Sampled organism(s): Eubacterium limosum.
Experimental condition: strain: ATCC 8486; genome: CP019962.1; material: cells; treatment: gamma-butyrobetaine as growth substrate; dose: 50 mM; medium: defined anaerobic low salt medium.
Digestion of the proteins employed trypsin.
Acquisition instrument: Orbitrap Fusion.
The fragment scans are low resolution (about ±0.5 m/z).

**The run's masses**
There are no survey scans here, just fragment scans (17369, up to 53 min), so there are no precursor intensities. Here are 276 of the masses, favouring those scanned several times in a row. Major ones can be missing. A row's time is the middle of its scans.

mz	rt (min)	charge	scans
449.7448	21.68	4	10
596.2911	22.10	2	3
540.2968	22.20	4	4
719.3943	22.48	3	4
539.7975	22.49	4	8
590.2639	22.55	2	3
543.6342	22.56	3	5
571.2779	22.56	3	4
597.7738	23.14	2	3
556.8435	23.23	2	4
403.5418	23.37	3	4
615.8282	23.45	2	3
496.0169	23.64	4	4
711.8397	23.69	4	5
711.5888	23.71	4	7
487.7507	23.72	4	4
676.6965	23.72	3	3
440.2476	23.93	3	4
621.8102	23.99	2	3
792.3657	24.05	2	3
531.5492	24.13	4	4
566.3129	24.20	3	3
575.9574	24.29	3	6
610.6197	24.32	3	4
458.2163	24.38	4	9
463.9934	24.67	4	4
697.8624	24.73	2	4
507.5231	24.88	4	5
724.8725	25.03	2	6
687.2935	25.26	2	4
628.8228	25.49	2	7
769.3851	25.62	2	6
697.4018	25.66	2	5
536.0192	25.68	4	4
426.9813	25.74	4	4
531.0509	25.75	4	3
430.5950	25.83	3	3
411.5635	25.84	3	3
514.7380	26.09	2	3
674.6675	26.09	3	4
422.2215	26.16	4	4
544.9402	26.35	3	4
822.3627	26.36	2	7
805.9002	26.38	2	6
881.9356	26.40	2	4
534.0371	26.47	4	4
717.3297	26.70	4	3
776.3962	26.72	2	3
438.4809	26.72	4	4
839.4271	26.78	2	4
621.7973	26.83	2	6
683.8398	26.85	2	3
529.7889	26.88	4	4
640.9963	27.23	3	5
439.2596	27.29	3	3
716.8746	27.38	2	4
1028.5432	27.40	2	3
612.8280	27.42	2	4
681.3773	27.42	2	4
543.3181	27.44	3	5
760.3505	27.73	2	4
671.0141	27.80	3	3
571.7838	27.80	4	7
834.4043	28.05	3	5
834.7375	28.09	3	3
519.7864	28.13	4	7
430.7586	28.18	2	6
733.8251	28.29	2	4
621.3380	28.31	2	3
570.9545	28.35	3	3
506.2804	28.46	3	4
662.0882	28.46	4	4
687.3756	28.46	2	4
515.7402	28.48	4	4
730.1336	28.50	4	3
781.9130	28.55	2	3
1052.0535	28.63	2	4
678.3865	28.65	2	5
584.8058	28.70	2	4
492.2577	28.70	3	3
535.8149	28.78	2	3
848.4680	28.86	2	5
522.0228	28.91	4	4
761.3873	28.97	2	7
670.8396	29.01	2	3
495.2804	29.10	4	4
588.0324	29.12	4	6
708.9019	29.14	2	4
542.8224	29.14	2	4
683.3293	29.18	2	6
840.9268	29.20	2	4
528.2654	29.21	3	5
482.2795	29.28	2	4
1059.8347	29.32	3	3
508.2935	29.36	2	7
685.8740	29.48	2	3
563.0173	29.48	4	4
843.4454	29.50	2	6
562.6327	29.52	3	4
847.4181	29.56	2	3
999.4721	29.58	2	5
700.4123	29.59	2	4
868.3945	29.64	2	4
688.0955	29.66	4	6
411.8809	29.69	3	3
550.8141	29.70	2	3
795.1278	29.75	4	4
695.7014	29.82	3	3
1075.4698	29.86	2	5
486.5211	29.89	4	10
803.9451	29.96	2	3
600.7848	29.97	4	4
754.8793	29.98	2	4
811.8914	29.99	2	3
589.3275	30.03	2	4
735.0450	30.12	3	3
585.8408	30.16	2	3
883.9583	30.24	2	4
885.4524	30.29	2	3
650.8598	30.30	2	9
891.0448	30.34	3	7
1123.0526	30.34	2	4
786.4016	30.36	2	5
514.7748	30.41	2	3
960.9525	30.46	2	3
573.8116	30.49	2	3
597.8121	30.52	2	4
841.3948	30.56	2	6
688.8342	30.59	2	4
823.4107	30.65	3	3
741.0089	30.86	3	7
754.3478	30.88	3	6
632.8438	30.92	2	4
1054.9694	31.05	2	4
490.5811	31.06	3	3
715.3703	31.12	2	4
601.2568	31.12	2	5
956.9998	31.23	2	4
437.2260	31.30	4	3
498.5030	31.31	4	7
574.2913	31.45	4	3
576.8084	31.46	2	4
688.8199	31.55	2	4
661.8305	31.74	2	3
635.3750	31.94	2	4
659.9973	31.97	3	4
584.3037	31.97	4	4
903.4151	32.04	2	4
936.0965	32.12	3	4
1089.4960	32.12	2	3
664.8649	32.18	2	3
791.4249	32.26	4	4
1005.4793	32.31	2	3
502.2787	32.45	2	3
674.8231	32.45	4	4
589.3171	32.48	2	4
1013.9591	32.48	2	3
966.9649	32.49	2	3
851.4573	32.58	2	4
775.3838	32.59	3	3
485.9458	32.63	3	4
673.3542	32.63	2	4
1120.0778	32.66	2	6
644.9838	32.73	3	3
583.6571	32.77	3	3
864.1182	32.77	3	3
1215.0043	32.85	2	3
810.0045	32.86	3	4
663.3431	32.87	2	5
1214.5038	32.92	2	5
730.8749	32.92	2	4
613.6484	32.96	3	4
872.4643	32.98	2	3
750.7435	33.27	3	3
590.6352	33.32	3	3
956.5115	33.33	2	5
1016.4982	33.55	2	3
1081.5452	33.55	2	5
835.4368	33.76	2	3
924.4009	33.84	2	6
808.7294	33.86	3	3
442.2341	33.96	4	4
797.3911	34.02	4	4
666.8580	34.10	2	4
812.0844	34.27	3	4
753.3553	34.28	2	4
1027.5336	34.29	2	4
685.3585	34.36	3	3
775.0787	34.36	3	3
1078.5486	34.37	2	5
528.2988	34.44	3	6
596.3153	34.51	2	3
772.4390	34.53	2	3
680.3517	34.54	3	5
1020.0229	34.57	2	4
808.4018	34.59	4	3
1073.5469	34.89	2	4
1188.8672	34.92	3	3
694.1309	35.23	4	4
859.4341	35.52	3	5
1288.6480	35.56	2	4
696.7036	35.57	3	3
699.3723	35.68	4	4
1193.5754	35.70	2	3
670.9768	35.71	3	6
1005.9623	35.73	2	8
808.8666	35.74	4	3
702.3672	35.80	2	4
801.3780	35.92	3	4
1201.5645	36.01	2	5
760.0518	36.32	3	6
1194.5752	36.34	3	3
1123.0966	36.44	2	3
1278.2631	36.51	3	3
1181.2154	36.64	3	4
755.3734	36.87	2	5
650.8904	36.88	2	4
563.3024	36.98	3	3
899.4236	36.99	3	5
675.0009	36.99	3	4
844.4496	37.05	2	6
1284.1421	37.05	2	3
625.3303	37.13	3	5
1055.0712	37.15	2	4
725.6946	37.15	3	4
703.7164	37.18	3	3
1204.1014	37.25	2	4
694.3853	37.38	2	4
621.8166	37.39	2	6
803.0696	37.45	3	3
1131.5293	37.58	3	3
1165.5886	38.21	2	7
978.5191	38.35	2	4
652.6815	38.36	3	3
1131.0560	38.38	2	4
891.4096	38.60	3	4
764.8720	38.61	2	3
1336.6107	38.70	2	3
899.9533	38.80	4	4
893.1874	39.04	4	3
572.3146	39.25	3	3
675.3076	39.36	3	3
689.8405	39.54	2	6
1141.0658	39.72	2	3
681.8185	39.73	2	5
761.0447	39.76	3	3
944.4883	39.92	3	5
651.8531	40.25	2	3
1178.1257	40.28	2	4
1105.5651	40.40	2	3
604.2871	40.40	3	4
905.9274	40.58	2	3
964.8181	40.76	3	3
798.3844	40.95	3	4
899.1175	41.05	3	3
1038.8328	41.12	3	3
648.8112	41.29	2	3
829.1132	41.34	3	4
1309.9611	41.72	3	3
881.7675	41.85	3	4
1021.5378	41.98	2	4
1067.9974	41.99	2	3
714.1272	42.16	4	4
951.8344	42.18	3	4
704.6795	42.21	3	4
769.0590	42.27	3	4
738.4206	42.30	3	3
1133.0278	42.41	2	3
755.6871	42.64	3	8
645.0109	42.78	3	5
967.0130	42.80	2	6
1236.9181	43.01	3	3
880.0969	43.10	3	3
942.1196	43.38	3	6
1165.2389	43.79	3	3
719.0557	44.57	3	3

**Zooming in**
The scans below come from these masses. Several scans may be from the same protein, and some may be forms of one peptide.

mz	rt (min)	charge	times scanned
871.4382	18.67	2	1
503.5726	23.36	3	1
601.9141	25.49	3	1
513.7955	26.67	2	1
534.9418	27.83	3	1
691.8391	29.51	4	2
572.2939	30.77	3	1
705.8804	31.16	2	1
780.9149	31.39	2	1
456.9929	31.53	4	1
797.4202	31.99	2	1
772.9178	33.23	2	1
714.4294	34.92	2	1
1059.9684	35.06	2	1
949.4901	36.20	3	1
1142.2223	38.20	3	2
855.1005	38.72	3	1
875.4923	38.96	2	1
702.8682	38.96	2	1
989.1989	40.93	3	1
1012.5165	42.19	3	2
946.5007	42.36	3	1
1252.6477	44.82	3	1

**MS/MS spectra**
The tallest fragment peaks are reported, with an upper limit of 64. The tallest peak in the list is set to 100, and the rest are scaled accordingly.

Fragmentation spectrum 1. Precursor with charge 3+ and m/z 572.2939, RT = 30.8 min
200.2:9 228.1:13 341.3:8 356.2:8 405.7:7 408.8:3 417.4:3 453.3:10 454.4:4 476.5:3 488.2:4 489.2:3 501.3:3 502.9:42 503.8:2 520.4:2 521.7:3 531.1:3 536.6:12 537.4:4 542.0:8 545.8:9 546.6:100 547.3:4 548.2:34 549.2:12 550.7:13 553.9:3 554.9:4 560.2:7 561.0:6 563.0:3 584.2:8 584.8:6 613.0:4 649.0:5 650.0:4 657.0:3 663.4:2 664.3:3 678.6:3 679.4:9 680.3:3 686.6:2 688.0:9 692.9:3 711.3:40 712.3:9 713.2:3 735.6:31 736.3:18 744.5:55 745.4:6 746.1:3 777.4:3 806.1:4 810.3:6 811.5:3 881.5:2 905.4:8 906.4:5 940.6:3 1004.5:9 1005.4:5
Annotated peaks:
* 200.2 = a2
* 228.1 = b2
* 341.3 = b3
* 356.2 = y6²⁺
* 453.3 = b9²⁺
* 488.2 = b4
* 502.9 = b10²⁺
* 548.2 = y5
* 549.2 = y5 M+1
* 584.2 = b11²⁺
* 688.0 = y13²⁺
* 711.3 = y6
* 712.3 = y6 M+1
* 744.5 = y14²⁺
* 810.3 = y7
* 811.5 = y7 M+1
* 881.5 = y8
* 905.4 = b9
* 906.4 = b9 M+1
* 1004.5 = b10
* 1005.4 = b10 M+1
Top candidate: NIIFSSTAAVYGNTEK (very strong)
Source protein: UDP-glucose 4-epimerase (B2M23_07310, A0AAC9QT07)

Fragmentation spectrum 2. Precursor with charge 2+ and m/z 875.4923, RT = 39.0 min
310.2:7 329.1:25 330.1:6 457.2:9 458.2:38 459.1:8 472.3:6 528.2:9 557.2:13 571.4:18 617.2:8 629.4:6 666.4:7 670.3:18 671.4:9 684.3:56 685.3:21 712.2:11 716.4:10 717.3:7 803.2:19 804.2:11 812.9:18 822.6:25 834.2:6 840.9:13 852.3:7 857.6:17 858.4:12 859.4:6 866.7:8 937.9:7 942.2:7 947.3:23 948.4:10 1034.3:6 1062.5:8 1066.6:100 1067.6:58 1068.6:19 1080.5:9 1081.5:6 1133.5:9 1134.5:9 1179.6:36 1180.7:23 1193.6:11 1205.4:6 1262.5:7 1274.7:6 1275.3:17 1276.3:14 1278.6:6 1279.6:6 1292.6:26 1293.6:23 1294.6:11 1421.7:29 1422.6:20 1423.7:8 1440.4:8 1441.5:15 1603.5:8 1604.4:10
Annotated peaks:
* 329.1 = y3
* 458.2 = y4
* 459.1 = y4 M+1
* 472.3 = b5
* 557.2 = y5
* 571.4 = b6
* 666.4 = b7-H2O
* 670.3 = y6
* 671.4 = y6 M+1
* 684.3 = b7
* 685.3 = b7 M+1
* 866.7 = prec-H2O²⁺
* 1062.5 = b11-H2O
* 1066.6 = y10
* 1067.6 = y10 M+1
* 1080.5 = b11
* 1081.5 = b11 M+1
* 1179.6 = y11
* 1180.7 = y11 M+1
* 1193.6 = b12
* 1274.7 = b13-H2O
* 1292.6 = b13
* 1293.6 = b13 M+1
* 1421.7 = b14
* 1422.6 = b14 M+1
Top candidate: AGDLDVLPLSVLVEPGR (strong)
Source protein: CobW/HypB/UreG nucleotide-binding domain-containing protein (B2M23_08130, A0AAC9QTB0)

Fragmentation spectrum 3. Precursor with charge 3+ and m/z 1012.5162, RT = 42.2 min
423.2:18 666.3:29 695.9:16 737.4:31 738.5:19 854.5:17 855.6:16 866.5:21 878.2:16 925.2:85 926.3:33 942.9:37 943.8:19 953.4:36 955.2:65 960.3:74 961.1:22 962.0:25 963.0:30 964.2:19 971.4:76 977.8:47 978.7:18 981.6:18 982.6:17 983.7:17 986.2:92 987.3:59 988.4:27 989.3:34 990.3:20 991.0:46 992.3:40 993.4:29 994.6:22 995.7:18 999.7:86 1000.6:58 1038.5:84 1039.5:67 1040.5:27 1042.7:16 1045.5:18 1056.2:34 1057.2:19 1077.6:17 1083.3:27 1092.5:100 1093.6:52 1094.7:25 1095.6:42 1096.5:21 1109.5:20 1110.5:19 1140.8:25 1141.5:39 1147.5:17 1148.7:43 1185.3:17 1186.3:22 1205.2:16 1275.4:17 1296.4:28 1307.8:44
Annotated peaks:
* 423.2 = y3
* 666.3 = y5
* 737.4 = y6
* 738.5 = y6 M+1
* 854.5 = b8
* 866.5 = y7
* 878.2 = b17²⁺ or y16²⁺
* 942.9 = y17²⁺
* 953.4 = y8
* 955.2 = b19-H2O²⁺
* 971.4 = y18²⁺
* 999.7 = y19²⁺
* 1038.5 = b10
* 1039.5 = b10 M+1
* 1056.2 = y20²⁺
* 1077.6 = b11-H2O
* 1095.6 = b11
* 1096.5 = b11 M+1
* 1109.5 = y10
Top candidate: DIAVNDIIAIGGQEFVVTAVGSEANETFR (strong)
Source protein: PTS glucitol/sorbitol transporter subunit IIA (B2M23_04060, A0A0U2MC79)

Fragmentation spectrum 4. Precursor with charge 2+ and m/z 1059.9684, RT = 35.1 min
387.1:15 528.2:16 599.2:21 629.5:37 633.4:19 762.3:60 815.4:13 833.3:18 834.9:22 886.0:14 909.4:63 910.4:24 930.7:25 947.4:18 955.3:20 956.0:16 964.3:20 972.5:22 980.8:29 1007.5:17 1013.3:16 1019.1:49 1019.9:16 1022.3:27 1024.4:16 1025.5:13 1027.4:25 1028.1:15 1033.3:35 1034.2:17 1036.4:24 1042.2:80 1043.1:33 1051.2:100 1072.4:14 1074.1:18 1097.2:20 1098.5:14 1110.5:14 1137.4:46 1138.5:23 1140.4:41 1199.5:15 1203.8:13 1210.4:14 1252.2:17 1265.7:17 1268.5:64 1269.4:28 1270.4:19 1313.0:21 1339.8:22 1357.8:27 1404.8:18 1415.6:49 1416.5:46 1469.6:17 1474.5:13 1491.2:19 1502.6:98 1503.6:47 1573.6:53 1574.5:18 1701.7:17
Annotated peaks:
* 387.1 = y3-NH3
* 528.2 = b6-H2O
* 599.2 = b7-H2O
* 762.3 = y6
* 833.3 = b9-H2O
* 909.4 = y7
* 910.4 = y7 M+1
* 930.7 = y16²⁺
* 964.3 = b10-H2O
* 980.8 = y17²⁺
* 1022.3 = y8
* 1051.2 = prec-H2O²⁺
* 1137.4 = y9
* 1138.5 = y9 M+1
* 1210.4 = b12
* 1268.5 = y10
* 1269.4 = y10 M+1
* 1415.6 = y11
* 1416.5 = y11 M+1
* 1469.6 = b14-NH3
* 1502.6 = y12
* 1503.6 = y12 M+1
* 1573.6 = y13
* 1574.5 = y13 M+1
* 1701.7 = y14
Top candidate: GTTGTQASFMDLFENDQEK (very strong)
Source protein: Adenylosuccinate lyase (purB, A0AAC9QVI5)

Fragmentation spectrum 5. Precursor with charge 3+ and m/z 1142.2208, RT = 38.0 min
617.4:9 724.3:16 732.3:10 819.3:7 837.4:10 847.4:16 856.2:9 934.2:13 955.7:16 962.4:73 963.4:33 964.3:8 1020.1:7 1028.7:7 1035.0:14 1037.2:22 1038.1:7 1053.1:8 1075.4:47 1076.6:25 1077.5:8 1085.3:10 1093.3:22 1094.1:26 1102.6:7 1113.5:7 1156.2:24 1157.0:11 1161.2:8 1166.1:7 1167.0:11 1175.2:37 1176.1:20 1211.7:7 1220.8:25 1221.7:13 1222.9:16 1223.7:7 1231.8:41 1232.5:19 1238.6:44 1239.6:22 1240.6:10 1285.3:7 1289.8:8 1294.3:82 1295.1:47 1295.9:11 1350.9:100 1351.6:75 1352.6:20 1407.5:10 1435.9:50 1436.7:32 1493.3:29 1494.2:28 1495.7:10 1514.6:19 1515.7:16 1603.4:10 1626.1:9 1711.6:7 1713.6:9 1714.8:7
Annotated peaks: -
Top candidate: unidentified

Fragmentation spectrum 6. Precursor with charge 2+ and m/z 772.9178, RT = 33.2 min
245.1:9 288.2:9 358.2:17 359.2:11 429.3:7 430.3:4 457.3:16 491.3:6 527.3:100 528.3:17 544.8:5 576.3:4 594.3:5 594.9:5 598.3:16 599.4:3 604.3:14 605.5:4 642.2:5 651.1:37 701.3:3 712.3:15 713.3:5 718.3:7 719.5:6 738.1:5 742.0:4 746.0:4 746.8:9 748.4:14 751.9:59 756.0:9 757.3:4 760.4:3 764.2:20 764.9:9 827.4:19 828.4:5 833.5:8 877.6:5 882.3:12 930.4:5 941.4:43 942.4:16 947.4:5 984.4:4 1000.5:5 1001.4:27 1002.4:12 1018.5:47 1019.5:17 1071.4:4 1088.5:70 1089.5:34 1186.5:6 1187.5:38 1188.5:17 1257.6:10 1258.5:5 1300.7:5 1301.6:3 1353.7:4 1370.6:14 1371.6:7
Annotated peaks:
* 245.1 = b2
* 288.2 = y2
* 358.2 = b3
* 359.2 = y3
* 429.3 = a4
* 430.3 = y4
* 457.3 = b4
* 527.3 = y5
* 528.3 = y5 M+1
* 544.8 = y10²⁺
* 576.3 = a5
* 594.3 = y11²⁺
* 598.3 = y6
* 599.4 = y6 M+1
* 604.3 = b5
* 605.5 = b5 M+1
* 651.1 = y12²⁺
* 701.3 = b6-NH3
* 712.3 = y7
* 713.3 = y7 M+1
* 718.3 = b6
* 764.2 = prec-H2O²⁺
* 764.9 = prec-NH3²⁺
* 827.4 = y8
* 828.4 = y8 M+1
* 833.5 = b7
* 930.4 = b8-NH3
* 941.4 = y9
* 942.4 = y9 M+1
* 947.4 = b8
* 1000.5 = b9-H2O
* 1001.4 = b9-NH3
* 1002.4 = b9-NH3 M+1
* 1018.5 = b9
* 1019.5 = b9 M+1
* 1071.4 = y10-NH3
* 1088.5 = y10
* 1089.5 = y10 M+1
* 1186.5 = b11
* 1187.5 = y11
* 1188.5 = y11 M+1
* 1257.6 = b12
* 1258.5 = b12 M+1
* 1300.7 = y12
* 1301.6 = y12 M+1
* 1353.7 = b13-NH3
* 1370.6 = b13
* 1371.6 = b13 M+1
Top candidate: MIIVFNDNAPAALR (very strong)
Source protein: PTS glucitol/sorbitol transporter subunit IIA (B2M23_04060, A0A0U2MC79)

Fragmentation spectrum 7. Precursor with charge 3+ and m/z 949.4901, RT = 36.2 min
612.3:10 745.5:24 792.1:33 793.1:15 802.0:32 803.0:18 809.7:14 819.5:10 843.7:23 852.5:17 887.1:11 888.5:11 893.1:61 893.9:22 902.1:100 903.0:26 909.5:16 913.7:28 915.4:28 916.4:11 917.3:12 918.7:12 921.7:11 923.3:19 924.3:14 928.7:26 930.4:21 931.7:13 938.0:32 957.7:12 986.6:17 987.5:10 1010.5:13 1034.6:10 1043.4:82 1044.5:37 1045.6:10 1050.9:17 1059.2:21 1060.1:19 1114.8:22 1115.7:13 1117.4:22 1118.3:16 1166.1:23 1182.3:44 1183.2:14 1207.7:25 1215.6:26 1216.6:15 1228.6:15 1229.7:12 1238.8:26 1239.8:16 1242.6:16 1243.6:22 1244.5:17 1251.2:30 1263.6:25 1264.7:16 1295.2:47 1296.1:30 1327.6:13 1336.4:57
Annotated peaks:
* 612.3 = y5
* 745.5 = b14²⁺
* 792.1 = y14²⁺
* 802.0 = b15²⁺
* 852.5 = b16²⁺
* 893.1 = b17-H2O²⁺
* 902.1 = b17²⁺
* 930.4 = b9 or b18²⁺
* 986.6 = y8
* 987.5 = y8 M+1
* 1010.5 = b19²⁺
* 1043.4 = y9
* 1044.5 = y9 M+1
* 1117.4 = b21²⁺
* 1182.3 = b22²⁺
* 1238.8 = b23²⁺
* 1243.6 = y11
* 1244.5 = y11 M+1
* 1263.6 = b12
* 1264.7 = b12 M+1
* 1295.2 = b24²⁺
Top candidate: IPGHIELLGEGM(ox)PEITVGC(cam)TIEIIHT selected as M+1 (very strong)
Source protein: PTS glucitol/sorbitol transporter subunit IIA (B2M23_04060, A0A0U2MC79)

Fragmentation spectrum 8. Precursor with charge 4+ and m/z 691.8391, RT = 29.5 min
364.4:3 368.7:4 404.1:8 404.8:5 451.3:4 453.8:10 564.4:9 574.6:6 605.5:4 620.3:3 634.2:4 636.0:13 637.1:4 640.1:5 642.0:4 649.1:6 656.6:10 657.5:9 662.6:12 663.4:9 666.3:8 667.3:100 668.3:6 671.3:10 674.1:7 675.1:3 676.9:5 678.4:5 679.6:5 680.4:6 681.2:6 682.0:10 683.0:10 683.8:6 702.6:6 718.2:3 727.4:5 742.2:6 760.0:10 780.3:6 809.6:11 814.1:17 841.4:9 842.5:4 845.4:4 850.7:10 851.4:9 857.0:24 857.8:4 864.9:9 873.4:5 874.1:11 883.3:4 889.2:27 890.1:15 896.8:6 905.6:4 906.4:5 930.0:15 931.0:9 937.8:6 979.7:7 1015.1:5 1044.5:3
Annotated peaks:
* 451.3 = y3
* 453.8 = b9²⁺
* 564.4 = y4
* 760.0 = y12²⁺
* 809.6 = y13²⁺
* 857.0 = y22³⁺
* 889.2 = y23³⁺ or b9-NH3
* 906.4 = b9
* 930.0 = y15²⁺
* 979.7 = y16²⁺
* 1015.1 = y17²⁺
* 1044.5 = b19²⁺
Top candidate: VPETN(deam)GHAVIQVDEHGENC(cam)IILYR (strong)
Source protein: Ribokinase (rbsK, A0AAC9QXL4)

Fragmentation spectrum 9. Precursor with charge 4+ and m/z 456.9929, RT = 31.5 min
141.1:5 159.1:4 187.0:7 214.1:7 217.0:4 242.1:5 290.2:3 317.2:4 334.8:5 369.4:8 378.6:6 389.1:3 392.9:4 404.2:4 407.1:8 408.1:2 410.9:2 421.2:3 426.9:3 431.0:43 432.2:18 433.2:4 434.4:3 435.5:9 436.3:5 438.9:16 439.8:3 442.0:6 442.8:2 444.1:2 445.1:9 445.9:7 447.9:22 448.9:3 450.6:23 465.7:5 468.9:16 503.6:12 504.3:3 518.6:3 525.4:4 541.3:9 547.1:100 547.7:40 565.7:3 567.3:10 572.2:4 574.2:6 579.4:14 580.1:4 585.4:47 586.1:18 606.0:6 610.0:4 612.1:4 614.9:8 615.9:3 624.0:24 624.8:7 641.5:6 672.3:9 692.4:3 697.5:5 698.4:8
Annotated peaks:
* 187.0 = b2
* 317.2 = y3
* 431.0 = b4
* 432.2 = y4
* 433.2 = y4 M+1
* 445.1 = b8²⁺
* 468.9 = y8²⁺
* 503.6 = y13³⁺ or b13³⁺
* 547.1 = y14³⁺
* 567.3 = b10²⁺
* 579.4 = y5
* 585.4 = y15³⁺
* 614.9 = b11-H2O²⁺
* 624.0 = b11²⁺
* 692.4 = y6
* 698.4 = y12²⁺
Top candidate: ADMIIAHHPFIFN(deam)GIK (very strong)
Source protein: GTP cyclohydrolase 1 type 2 homolog (PTZ04_03100, A0ABT5UKA8)

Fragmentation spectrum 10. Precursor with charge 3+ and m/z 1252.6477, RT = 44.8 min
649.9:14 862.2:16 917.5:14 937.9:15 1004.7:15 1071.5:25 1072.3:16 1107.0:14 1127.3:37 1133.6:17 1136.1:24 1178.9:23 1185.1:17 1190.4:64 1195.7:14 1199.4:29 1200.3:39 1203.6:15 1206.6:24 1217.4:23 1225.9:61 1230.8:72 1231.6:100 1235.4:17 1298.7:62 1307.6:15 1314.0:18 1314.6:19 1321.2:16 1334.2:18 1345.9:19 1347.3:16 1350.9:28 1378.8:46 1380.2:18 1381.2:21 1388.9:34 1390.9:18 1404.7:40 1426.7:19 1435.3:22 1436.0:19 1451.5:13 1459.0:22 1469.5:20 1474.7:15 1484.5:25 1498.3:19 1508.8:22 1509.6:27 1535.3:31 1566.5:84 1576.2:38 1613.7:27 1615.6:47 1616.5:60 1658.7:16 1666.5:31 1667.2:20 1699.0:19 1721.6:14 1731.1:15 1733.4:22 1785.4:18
Annotated peaks:
* 1071.5 = y19²⁺
* 1127.3 = b10
* 1185.1 = y21²⁺
* 1314.0 = y23²⁺
* 1345.9 = b24²⁺
* 1378.8 = y24²⁺
* 1404.7 = y12
* 1435.3 = y25²⁺
* 1469.5 = b26²⁺
* 1484.5 = b13
* 1508.8 = y26²⁺
* 1566.5 = y27²⁺
* 1615.6 = y28²⁺
Top candidate: APQQVVDFIEEEVQPVLDANKDLLDMTEIDLKV selected as M+2 (strong)
Source protein: Adenylosuccinate lyase (purB, A0AAC9QVI5)

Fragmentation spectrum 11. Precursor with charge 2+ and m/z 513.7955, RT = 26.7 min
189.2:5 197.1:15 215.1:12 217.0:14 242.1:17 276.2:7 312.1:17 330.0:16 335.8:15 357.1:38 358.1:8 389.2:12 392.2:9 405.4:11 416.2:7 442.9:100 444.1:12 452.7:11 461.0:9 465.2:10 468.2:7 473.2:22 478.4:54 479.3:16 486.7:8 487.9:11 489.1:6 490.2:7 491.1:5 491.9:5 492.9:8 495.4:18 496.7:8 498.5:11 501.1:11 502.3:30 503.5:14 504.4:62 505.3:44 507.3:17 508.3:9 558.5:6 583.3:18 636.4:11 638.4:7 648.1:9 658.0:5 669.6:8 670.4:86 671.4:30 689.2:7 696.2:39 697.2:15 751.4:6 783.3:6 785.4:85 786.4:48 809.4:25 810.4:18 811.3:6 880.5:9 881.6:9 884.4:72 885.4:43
Annotated peaks:
* 242.1 = b3
* 276.2 = y2
* 335.8 = y6²⁺
* 357.1 = b4
* 358.1 = b4 M+1
* 389.2 = y3
* 442.9 = y8²⁺
* 478.4 = y9²⁺
* 502.3 = y4
* 504.4 = prec-H2O²⁺
* 638.4 = b7
* 670.4 = y6
* 671.4 = y6 M+1
* 751.4 = b8
* 785.4 = y7
* 786.4 = y7 M+1
* 880.5 = b9
* 884.4 = y8
* 885.4 = y8 M+1
Top candidate: AAVDPALLEK (very strong)
Source protein: CobW/HypB/UreG nucleotide-binding domain-containing protein (B2M23_08130, A0AAC9QTB0)

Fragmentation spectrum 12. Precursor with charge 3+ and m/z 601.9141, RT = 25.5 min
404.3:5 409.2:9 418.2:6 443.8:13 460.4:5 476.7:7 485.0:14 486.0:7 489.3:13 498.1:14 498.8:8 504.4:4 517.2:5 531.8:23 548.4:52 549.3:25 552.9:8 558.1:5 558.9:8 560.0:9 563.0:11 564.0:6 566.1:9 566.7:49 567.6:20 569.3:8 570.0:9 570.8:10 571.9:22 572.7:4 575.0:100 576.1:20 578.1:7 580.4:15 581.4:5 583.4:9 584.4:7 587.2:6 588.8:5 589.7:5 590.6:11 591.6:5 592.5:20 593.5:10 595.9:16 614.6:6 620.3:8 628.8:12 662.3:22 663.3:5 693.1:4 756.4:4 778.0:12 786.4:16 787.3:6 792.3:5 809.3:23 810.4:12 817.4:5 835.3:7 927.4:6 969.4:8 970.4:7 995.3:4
Annotated peaks:
* 489.3 = b8-H2O²⁺
* 498.1 = b8²⁺
* 548.4 = y6
* 549.3 = y6 M+1
* 558.9 = y10²⁺
* 571.9 = b9²⁺
* 587.2 = b5
* 595.9 = prec-H2O³⁺
* 628.8 = b10²⁺
* 662.3 = y7
* 663.3 = y7 M+1
* 786.4 = y14²⁺
* 809.3 = y8
* 810.4 = y8 M+1
* 817.4 = b7-H2O
* 835.3 = b7
* 969.4 = y9
* 995.3 = b8
Top candidate: TMGHC(cam)TFC(cam)FNGGDTAK (strong)
Source protein: PTS glucitol/sorbitol transporter subunit IIA (B2M23_04060, A0A0U2MC79)

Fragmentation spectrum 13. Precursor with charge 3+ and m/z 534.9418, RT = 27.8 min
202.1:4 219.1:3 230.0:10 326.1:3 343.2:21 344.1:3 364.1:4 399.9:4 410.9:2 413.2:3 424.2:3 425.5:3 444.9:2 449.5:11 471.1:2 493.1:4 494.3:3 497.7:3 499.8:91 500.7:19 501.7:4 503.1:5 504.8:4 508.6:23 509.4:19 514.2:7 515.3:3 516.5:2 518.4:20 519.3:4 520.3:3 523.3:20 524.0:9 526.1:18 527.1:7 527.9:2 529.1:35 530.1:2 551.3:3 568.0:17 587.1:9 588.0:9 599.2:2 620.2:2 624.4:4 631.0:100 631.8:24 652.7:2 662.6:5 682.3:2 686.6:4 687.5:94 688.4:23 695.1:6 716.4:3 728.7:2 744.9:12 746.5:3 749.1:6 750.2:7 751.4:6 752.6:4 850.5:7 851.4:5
Annotated peaks:
* 202.1 = a2
* 230.0 = b2
* 343.2 = b3
* 399.9 = y7²⁺
* 449.5 = y8²⁺
* 529.1 = prec-H2O³⁺
* 587.1 = y10²⁺
* 631.0 = y11²⁺
* 687.5 = y12²⁺
* 744.9 = y13²⁺
Top candidate: NDISLYVAHTNLDK (very strong)
Source protein: GTP cyclohydrolase 1 type 2 homolog (PTZ04_03100, A0ABT5UKA8)

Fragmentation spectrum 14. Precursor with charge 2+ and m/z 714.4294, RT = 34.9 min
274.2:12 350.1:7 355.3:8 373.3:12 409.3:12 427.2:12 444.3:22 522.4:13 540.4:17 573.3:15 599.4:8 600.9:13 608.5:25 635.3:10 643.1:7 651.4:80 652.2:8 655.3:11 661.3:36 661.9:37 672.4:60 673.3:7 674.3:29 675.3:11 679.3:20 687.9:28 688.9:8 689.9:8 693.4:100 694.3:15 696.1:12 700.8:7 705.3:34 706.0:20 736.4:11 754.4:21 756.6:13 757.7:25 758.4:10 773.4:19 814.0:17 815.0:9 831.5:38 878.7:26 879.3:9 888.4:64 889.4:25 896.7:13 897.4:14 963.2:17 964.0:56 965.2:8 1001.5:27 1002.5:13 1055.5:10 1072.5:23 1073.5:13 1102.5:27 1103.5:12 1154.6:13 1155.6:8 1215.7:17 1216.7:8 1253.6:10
Annotated peaks:
* 274.2 = y2
* 355.3 = y3-H2O
* 373.3 = y3
* 409.3 = b4-H2O
* 427.2 = b4
* 444.3 = y4
* 522.4 = b5-H2O
* 540.4 = b5
* 573.3 = y5
* 608.5 = y11²⁺
* 655.3 = b6
* 674.3 = y6
* 675.3 = y6 M+1
* 705.3 = prec-H2O²⁺
* 736.4 = b7-H2O
* 754.4 = b7
* 773.4 = y7
* 888.4 = y8
* 889.4 = y8 M+1
* 1001.5 = y9
* 1002.5 = y9 M+1
* 1055.5 = b10
* 1102.5 = y10
* 1103.5 = y10 M+1
* 1154.6 = b11
* 1155.6 = b11 M+1
* 1215.7 = y11
* 1216.7 = y11 M+1
* 1253.6 = b12
Top candidate: VLLTLDVTEAVVR (very strong)
Source protein: GTP cyclohydrolase 1 type 2 homolog (PTZ04_03100, A0ABT5UKA8)

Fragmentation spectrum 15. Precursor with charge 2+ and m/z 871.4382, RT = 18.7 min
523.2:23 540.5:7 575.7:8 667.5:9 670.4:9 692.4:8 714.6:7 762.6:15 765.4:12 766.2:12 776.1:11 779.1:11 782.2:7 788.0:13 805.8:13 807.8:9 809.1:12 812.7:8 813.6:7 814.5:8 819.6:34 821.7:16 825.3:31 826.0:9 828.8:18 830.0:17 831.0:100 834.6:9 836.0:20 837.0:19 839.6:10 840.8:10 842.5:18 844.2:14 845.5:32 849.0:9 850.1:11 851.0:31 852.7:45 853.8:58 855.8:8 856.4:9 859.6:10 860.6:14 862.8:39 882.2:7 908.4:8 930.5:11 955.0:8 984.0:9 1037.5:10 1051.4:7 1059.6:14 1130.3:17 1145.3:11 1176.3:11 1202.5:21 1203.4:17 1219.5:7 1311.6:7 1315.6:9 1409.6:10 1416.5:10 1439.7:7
Annotated peaks:
* 523.2 = y5
* 540.5 = b5
* 670.4 = y6
* 765.4 = y15²⁺
* 862.8 = prec-H2O²⁺
* 1145.3 = y11
* 1202.5 = y12
* 1203.4 = y12 M+1
* 1219.5 = b12
* 1315.6 = y13
* 1416.5 = y14
Top candidate: IVLTLGSEGAMFSDSSK (very strong)
Source protein: Ribokinase (rbsK, A0AAC9QXL4)

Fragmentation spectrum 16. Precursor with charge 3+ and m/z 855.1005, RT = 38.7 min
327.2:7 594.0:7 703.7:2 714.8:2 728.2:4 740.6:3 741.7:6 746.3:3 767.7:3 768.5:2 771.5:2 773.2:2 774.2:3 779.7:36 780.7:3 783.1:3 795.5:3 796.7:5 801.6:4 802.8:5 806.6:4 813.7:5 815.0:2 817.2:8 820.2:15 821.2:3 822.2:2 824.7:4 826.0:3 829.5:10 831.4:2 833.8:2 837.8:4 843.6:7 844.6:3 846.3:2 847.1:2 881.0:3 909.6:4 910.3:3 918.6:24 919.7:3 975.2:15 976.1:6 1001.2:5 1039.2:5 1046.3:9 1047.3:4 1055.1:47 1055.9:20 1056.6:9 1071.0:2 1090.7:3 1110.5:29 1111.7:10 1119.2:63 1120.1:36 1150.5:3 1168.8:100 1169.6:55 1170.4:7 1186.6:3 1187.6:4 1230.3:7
Annotated peaks:
* 327.2 = b3
* 594.0 = y10²⁺
* 779.7 = y19³⁺
* 795.5 = y7-H2O
* 829.5 = a7
* 918.6 = y15²⁺
* 975.2 = y16²⁺
* 1046.3 = y17-H2O²⁺ or y17-NH3²⁺
* 1055.1 = y17²⁺
* 1110.5 = y18-NH3²⁺ or y18-H2O²⁺
* 1119.2 = y18²⁺
* 1168.8 = y19²⁺
* 1186.6 = y10
Top candidate: NIVQC(cam)LEDYEIPLYLSHTVTR (very strong)
Source protein: Pyridine nucleotide-disulfide oxidoreductase (B2M23_09215, A0AAC9W302)

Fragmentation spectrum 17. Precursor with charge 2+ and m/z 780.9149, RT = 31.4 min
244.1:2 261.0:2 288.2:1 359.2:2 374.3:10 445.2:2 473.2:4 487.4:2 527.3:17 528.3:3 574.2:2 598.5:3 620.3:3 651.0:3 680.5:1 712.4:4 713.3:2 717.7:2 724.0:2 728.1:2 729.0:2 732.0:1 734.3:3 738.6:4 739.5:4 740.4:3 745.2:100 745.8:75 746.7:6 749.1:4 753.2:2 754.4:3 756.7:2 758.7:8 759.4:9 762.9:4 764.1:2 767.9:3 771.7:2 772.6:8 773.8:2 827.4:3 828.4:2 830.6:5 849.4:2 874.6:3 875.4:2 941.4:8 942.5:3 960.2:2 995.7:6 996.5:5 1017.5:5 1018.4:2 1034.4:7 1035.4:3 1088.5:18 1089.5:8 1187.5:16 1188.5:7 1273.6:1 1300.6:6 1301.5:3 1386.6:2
Relative to scan 6, this peptide measures about 15.99 Da heavier. Recurring here: scan 6's y6, y7, y8, y9, y10, y11, y12 and y12²⁺. Shifted by that mass: that scan's b2 to 261.0, b3 to 374.3, b4 to 473.2, b5 to 620.3, b6 to 734.3.
Annotated peaks:
* 261.0 = b2
* 359.2 = y3
* 374.3 = b3
* 473.2 = b4
* 527.3 = y5
* 528.3 = y5 M+1
* 598.5 = y6
* 620.3 = b5
* 651.0 = y12²⁺
* 712.4 = y7
* 713.3 = y7 M+1
* 734.3 = b6
* 772.6 = prec-NH3²⁺
* 827.4 = y8
* 828.4 = y8 M+1
* 849.4 = b7
* 941.4 = y9
* 942.5 = y9 M+1
* 1017.5 = b9-NH3
* 1018.4 = b9-NH3 M+1
* 1034.4 = b9
* 1035.4 = b9 M+1
* 1088.5 = y10
* 1089.5 = y10 M+1
* 1187.5 = y11
* 1188.5 = y11 M+1
* 1273.6 = b12
* 1300.6 = y12
* 1301.5 = y12 M+1
* 1386.6 = b13
Top candidate: M(ox)IIVFNDNAPAALR (very strong)
Source protein: PTS glucitol/sorbitol transporter subunit IIA (B2M23_04060, A0A0U2MC79)

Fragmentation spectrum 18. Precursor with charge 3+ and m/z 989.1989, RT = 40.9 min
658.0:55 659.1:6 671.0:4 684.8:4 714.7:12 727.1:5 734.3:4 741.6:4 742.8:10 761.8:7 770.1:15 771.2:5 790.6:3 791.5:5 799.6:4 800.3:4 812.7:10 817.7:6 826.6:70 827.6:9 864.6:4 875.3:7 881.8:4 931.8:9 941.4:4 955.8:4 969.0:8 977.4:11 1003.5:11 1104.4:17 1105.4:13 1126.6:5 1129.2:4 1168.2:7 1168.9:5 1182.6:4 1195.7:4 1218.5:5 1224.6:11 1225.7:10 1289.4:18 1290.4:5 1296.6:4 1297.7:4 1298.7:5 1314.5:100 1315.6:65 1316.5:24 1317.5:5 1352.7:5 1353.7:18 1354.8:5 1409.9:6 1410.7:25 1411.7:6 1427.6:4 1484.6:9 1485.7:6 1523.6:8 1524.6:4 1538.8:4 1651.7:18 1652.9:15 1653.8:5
Annotated peaks:
* 658.0 = y11²⁺
* 684.8 = b12²⁺
* 742.8 = y13²⁺
* 770.1 = b14²⁺
* 799.6 = y14²⁺
* 826.6 = b15²⁺
* 931.8 = b17²⁺
* 1003.5 = y8
* 1104.4 = y9
* 1105.4 = y9 M+1
* 1168.2 = b21²⁺
* 1224.6 = b22²⁺
* 1289.4 = b23²⁺
* 1296.6 = y11-H2O
* 1297.7 = y11-H2O M+1
* 1314.5 = y11
* 1315.6 = y11 M+1
* 1353.7 = b24²⁺ or y24-H2O²⁺
* 1427.6 = y12
* 1484.6 = y13
* 1485.7 = y13 M+1
* 1538.8 = b14
* 1651.7 = b15
* 1652.9 = b15 M+1
Top candidate: KLWVALAEAEQELGLPITDEQIEELK (strong)
Source protein: Adenylosuccinate lyase (purB, A0AAC9QVI5)

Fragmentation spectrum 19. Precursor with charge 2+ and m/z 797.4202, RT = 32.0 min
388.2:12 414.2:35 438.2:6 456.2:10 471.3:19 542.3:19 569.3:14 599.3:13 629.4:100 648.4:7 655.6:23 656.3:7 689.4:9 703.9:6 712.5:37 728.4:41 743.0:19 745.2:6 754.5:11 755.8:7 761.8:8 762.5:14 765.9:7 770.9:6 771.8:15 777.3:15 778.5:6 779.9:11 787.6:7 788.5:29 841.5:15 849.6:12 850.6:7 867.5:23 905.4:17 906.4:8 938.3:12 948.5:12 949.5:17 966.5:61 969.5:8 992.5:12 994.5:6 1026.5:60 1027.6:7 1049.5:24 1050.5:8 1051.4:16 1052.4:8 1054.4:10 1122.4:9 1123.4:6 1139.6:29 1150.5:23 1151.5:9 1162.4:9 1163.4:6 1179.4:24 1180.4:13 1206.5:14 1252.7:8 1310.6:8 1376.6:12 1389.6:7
Annotated peaks:
* 388.2 = y4
* 648.4 = y6
* 689.4 = b7
* 712.5 = y14²⁺
* 777.3 = y7
* 778.5 = y7 M+1
* 788.5 = prec-H2O²⁺
* 905.4 = y9
* 906.4 = y9 M+1
* 992.5 = y10
* 1049.5 = y11
* 1050.5 = y11 M+1
* 1150.5 = y12
* 1151.5 = y12 M+1
* 1206.5 = b12
* 1310.6 = y13
* 1376.6 = b14
Top candidate: VALC(cam)TGSGAEFIGLAK (very strong)
Source protein: GTP cyclohydrolase 1 type 2 homolog (PTZ04_03100, A0ABT5UKA8)

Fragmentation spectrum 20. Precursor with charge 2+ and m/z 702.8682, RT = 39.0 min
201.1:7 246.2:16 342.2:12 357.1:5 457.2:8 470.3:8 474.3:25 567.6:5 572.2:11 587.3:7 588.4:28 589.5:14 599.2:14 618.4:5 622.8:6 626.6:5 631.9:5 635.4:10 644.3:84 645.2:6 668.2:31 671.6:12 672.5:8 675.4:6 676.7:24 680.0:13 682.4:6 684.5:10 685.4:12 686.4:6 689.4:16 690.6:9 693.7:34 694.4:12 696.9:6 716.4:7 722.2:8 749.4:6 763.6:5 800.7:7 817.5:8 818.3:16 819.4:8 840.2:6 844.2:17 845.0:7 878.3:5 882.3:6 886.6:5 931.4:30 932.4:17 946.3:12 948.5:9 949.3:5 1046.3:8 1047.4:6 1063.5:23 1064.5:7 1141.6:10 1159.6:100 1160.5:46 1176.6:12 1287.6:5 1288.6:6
Annotated peaks:
* 201.1 = a2
* 246.2 = y2
* 342.2 = b3
* 474.3 = y4
* 587.3 = y5
* 588.4 = b5
* 589.5 = b5 M+1
* 644.3 = b11²⁺
* 689.4 = b6
* 693.7 = prec-H2O²⁺
* 716.4 = y6
* 817.5 = y7
* 818.3 = b7
* 819.4 = b7 M+1
* 931.4 = b8
* 932.4 = b8 M+1
* 948.5 = y8
* 949.3 = y8 M+1
* 1063.5 = y9
* 1064.5 = y9 M+1
* 1141.6 = b10-H2O
* 1159.6 = b10
* 1160.5 = b10 M+1
* 1176.6 = y10
* 1287.6 = b11
Top candidate: DLLDMTEIDLKV (very strong)
Source protein: Adenylosuccinate lyase (purB, A0AAC9QVI5)

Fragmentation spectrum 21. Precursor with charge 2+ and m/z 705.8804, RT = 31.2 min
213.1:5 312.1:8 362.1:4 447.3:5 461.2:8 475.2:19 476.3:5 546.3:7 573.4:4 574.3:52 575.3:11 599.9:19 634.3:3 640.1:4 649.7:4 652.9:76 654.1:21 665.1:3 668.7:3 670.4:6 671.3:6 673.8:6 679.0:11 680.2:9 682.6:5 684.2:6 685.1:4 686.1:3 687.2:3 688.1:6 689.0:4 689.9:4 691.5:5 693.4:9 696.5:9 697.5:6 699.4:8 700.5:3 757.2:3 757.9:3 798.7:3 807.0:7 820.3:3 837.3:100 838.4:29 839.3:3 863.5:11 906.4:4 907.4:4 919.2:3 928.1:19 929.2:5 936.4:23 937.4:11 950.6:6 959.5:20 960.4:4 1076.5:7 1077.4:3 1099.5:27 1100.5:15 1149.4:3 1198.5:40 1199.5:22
Annotated peaks:
* 213.1 = b2
* 312.1 = b3
* 447.3 = a4
* 475.2 = b4
* 476.3 = b4 M+1
* 546.3 = a5
* 574.3 = b5
* 575.3 = b5 M+1
* 599.9 = y10²⁺
* 671.3 = b6
* 820.3 = y7-NH3
* 837.3 = y7
* 838.4 = y7 M+1
* 936.4 = y8
* 937.4 = y8 M+1
* 1099.5 = y9
* 1100.5 = y9 M+1
* 1198.5 = y10
* 1199.5 = y10 M+1
Top candidate: IVVYVPVDYTDK (very strong)
Source protein: GTP cyclohydrolase 1 type 2 homolog (PTZ04_03100, A0ABT5UKA8)

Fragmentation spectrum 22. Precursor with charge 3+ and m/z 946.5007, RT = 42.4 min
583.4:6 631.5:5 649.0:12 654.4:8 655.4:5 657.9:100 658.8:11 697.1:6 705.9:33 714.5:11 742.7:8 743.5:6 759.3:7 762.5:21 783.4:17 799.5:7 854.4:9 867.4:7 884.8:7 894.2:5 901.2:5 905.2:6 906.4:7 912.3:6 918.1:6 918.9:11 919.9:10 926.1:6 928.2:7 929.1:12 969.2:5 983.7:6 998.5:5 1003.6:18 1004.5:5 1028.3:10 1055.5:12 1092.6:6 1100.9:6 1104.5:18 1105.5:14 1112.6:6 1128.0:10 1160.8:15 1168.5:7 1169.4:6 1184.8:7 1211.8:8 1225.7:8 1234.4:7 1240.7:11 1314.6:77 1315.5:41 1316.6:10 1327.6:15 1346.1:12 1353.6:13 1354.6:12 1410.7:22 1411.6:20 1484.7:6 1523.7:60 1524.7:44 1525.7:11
Compared with scan 18, the neutral mass is about 128.09 Da lighter. Shared peaks include scan 18's y9, y11, y11²⁺, y13, y13²⁺ and y14²⁺. Shifted by that mass, divided by the ion's charge: that scan's b14 to 1410.7 (b13 here), b14²⁺ to 705.9 (b13²⁺ here), b15 to 1523.7 (b14 here), b15²⁺ to 762.5 (b14²⁺ here), b17²⁺ to 867.4 (b16²⁺ here).
Annotated peaks:
* 583.4 = b5
* 654.4 = b6
* 657.9 = y11²⁺
* 705.9 = b13²⁺
* 714.5 = y12²⁺
* 742.7 = y13²⁺
* 759.3 = y6
* 762.5 = b14²⁺
* 783.4 = b7
* 799.5 = y14²⁺
* 854.4 = b8
* 867.4 = b16²⁺
* 918.1 = b17²⁺
* 918.9 = y16-H2O²⁺
* 928.2 = y16²⁺
* 1028.3 = y18²⁺
* 1092.6 = y19²⁺
* 1104.5 = y9
* 1105.5 = y9 M+1
* 1128.0 = y20²⁺
* 1160.8 = b21²⁺
* 1184.8 = y21²⁺
* 1240.7 = b11
* 1314.6 = y11
* 1315.5 = y11 M+1
* 1346.1 = b24²⁺
* 1353.6 = b12
* 1354.6 = b12 M+1
* 1410.7 = b13
* 1411.6 = b13 M+1
* 1484.7 = y13
* 1523.7 = b14
* 1524.7 = b14 M+1
Top candidate: LWVALAEAEQELGLPITDEQIEELK (very strong)
Source protein: Adenylosuccinate lyase (purB, A0AAC9QVI5)

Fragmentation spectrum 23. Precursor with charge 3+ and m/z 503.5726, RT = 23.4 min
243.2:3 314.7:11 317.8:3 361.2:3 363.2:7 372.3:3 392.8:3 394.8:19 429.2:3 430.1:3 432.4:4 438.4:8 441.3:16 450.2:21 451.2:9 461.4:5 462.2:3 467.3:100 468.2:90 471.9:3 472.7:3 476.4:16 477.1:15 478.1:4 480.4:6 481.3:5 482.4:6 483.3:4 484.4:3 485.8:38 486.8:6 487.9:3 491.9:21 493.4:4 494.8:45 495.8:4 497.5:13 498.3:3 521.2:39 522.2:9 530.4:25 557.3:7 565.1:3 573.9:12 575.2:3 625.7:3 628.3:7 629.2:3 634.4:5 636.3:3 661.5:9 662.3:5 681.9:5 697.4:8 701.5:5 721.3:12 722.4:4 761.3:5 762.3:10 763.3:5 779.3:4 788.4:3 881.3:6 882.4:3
Annotated peaks:
* 314.7 = b6²⁺
* 361.2 = y7²⁺
* 363.2 = y3
* 394.8 = b7²⁺
* 441.3 = y8²⁺
* 450.2 = y4
* 451.2 = y4 M+1
* 477.1 = y9²⁺
* 485.8 = b9-H2O²⁺
* 494.8 = b9²⁺
* 497.5 = prec-H2O³⁺
* 521.2 = y5
* 522.2 = y5 M+1
* 530.4 = b10²⁺
* 557.3 = b5
* 573.9 = b11²⁺
* 628.3 = b6
* 629.2 = b6 M+1
* 634.4 = y6
* 721.3 = y7
* 722.4 = y7 M+1
* 788.4 = b7
* 881.3 = y8
* 882.4 = y8 M+1
Top candidate: RDGDIAC(cam)SIASSEK (very strong)
Source protein: UDP-glucose 4-epimerase (B2M23_07310, A0AAC9QT07)

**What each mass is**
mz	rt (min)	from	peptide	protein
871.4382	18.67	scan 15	IVLTLGSEGAMFSDSSK	rbsK
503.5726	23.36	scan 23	RDGDIAC(cam)SIASSEK	UDP-glucose 4-epimerase (A0AAC9QT07)
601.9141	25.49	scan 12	TMGHC(cam)TFC(cam)FNGGDTAK	PTS glucitol/sorbitol transporter subunit IIA (A0A0U2MC79)
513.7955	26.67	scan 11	AAVDPALLEK	CobW/HypB/UreG nucleotide-binding domain-containing protein (A0AAC9QTB0)
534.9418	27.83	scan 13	NDISLYVAHTNLDK	GTP cyclohydrolase 1 type 2 homolog (A0ABT5UKA8)
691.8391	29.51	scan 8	VPETN(deam)GHAVIQVDEHGENC(cam)IILYR	rbsK
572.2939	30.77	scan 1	NIIFSSTAAVYGNTEK	UDP-glucose 4-epimerase (A0AAC9QT07)
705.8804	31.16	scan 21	IVVYVPVDYTDK	GTP cyclohydrolase 1 type 2 homolog (A0ABT5UKA8)
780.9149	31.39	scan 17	M(ox)IIVFNDNAPAALR	PTS glucitol/sorbitol transporter subunit IIA (A0A0U2MC79)
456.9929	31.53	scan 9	ADMIIAHHPFIFN(deam)GIK	GTP cyclohydrolase 1 type 2 homolog (A0ABT5UKA8)
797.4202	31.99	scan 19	VALC(cam)TGSGAEFIGLAK	GTP cyclohydrolase 1 type 2 homolog (A0ABT5UKA8)
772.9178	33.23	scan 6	MIIVFNDNAPAALR	PTS glucitol/sorbitol transporter subunit IIA (A0A0U2MC79)
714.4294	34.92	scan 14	VLLTLDVTEAVVR	GTP cyclohydrolase 1 type 2 homolog (A0ABT5UKA8)
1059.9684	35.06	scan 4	GTTGTQASFMDLFENDQEK	purB
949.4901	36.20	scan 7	IPGHIELLGEGM(ox)PEITVGC(cam)TIEIIHT selected as M+1	PTS glucitol/sorbitol transporter subunit IIA (A0A0U2MC79)
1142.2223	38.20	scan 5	unassigned	-
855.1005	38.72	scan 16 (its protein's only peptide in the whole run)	NIVQC(cam)LEDYEIPLYLSHTVTR	Pyridine nucleotide-disulfide oxidoreductase (A0AAC9W302) (rests on one peptide)
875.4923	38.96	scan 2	AGDLDVLPLSVLVEPGR	CobW/HypB/UreG nucleotide-binding domain-containing protein (A0AAC9QTB0)
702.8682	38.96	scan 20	DLLDMTEIDLKV	purB
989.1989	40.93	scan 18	KLWVALAEAEQELGLPITDEQIEELK	purB
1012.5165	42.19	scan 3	DIAVNDIIAIGGQEFVVTAVGSEANETFR	PTS glucitol/sorbitol transporter subunit IIA (A0A0U2MC79)
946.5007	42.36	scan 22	LWVALAEAEQELGLPITDEQIEELK	purB
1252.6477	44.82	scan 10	APQQVVDFIEEEVQPVLDANKDLLDMTEIDLKV selected as M+2	purB

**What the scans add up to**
- Scans 1 and 23: 2 peptides of UDP-glucose 4-epimerase (B2M23_07310, A0AAC9QT07). These scans cover residues 111-126 and 281-294 of its 321 residues.
- Scans 2 and 11: 2 peptides of CobW/HypB/UreG nucleotide-binding domain-containing protein (B2M23_08130, A0AAC9QTB0). These scans cover residues 109-125 and 314-323 of its 359 residues.
- Scans 3, 6, 7, 12 and 17: 4 peptides of PTS glucitol/sorbitol transporter subunit IIA (B2M23_04060, A0A0U2MC79). These scans cover residues 22-35 and 49-119 of its 119 residues.
- Scans 4, 10, 18, 20 and 22: 5 peptides of Adenylosuccinate lyase (purB, A0AAC9QVI5). These scans cover residues 33-58, 192-210 and 445-477 of its 477 residues.
- Scans 8 and 15: 2 peptides of Ribokinase (rbsK, A0AAC9QXL4). These scans cover residues 84-107 and 208-224 of its 297 residues.
- Scans 9, 13, 14, 19 and 21: 5 peptides of GTP cyclohydrolase 1 type 2 homolog (PTZ04_03100, A0ABT5UKA8). These scans cover residues 41-53, 60-75, 93-106, 138-149 and 286-301 of its 372 residues.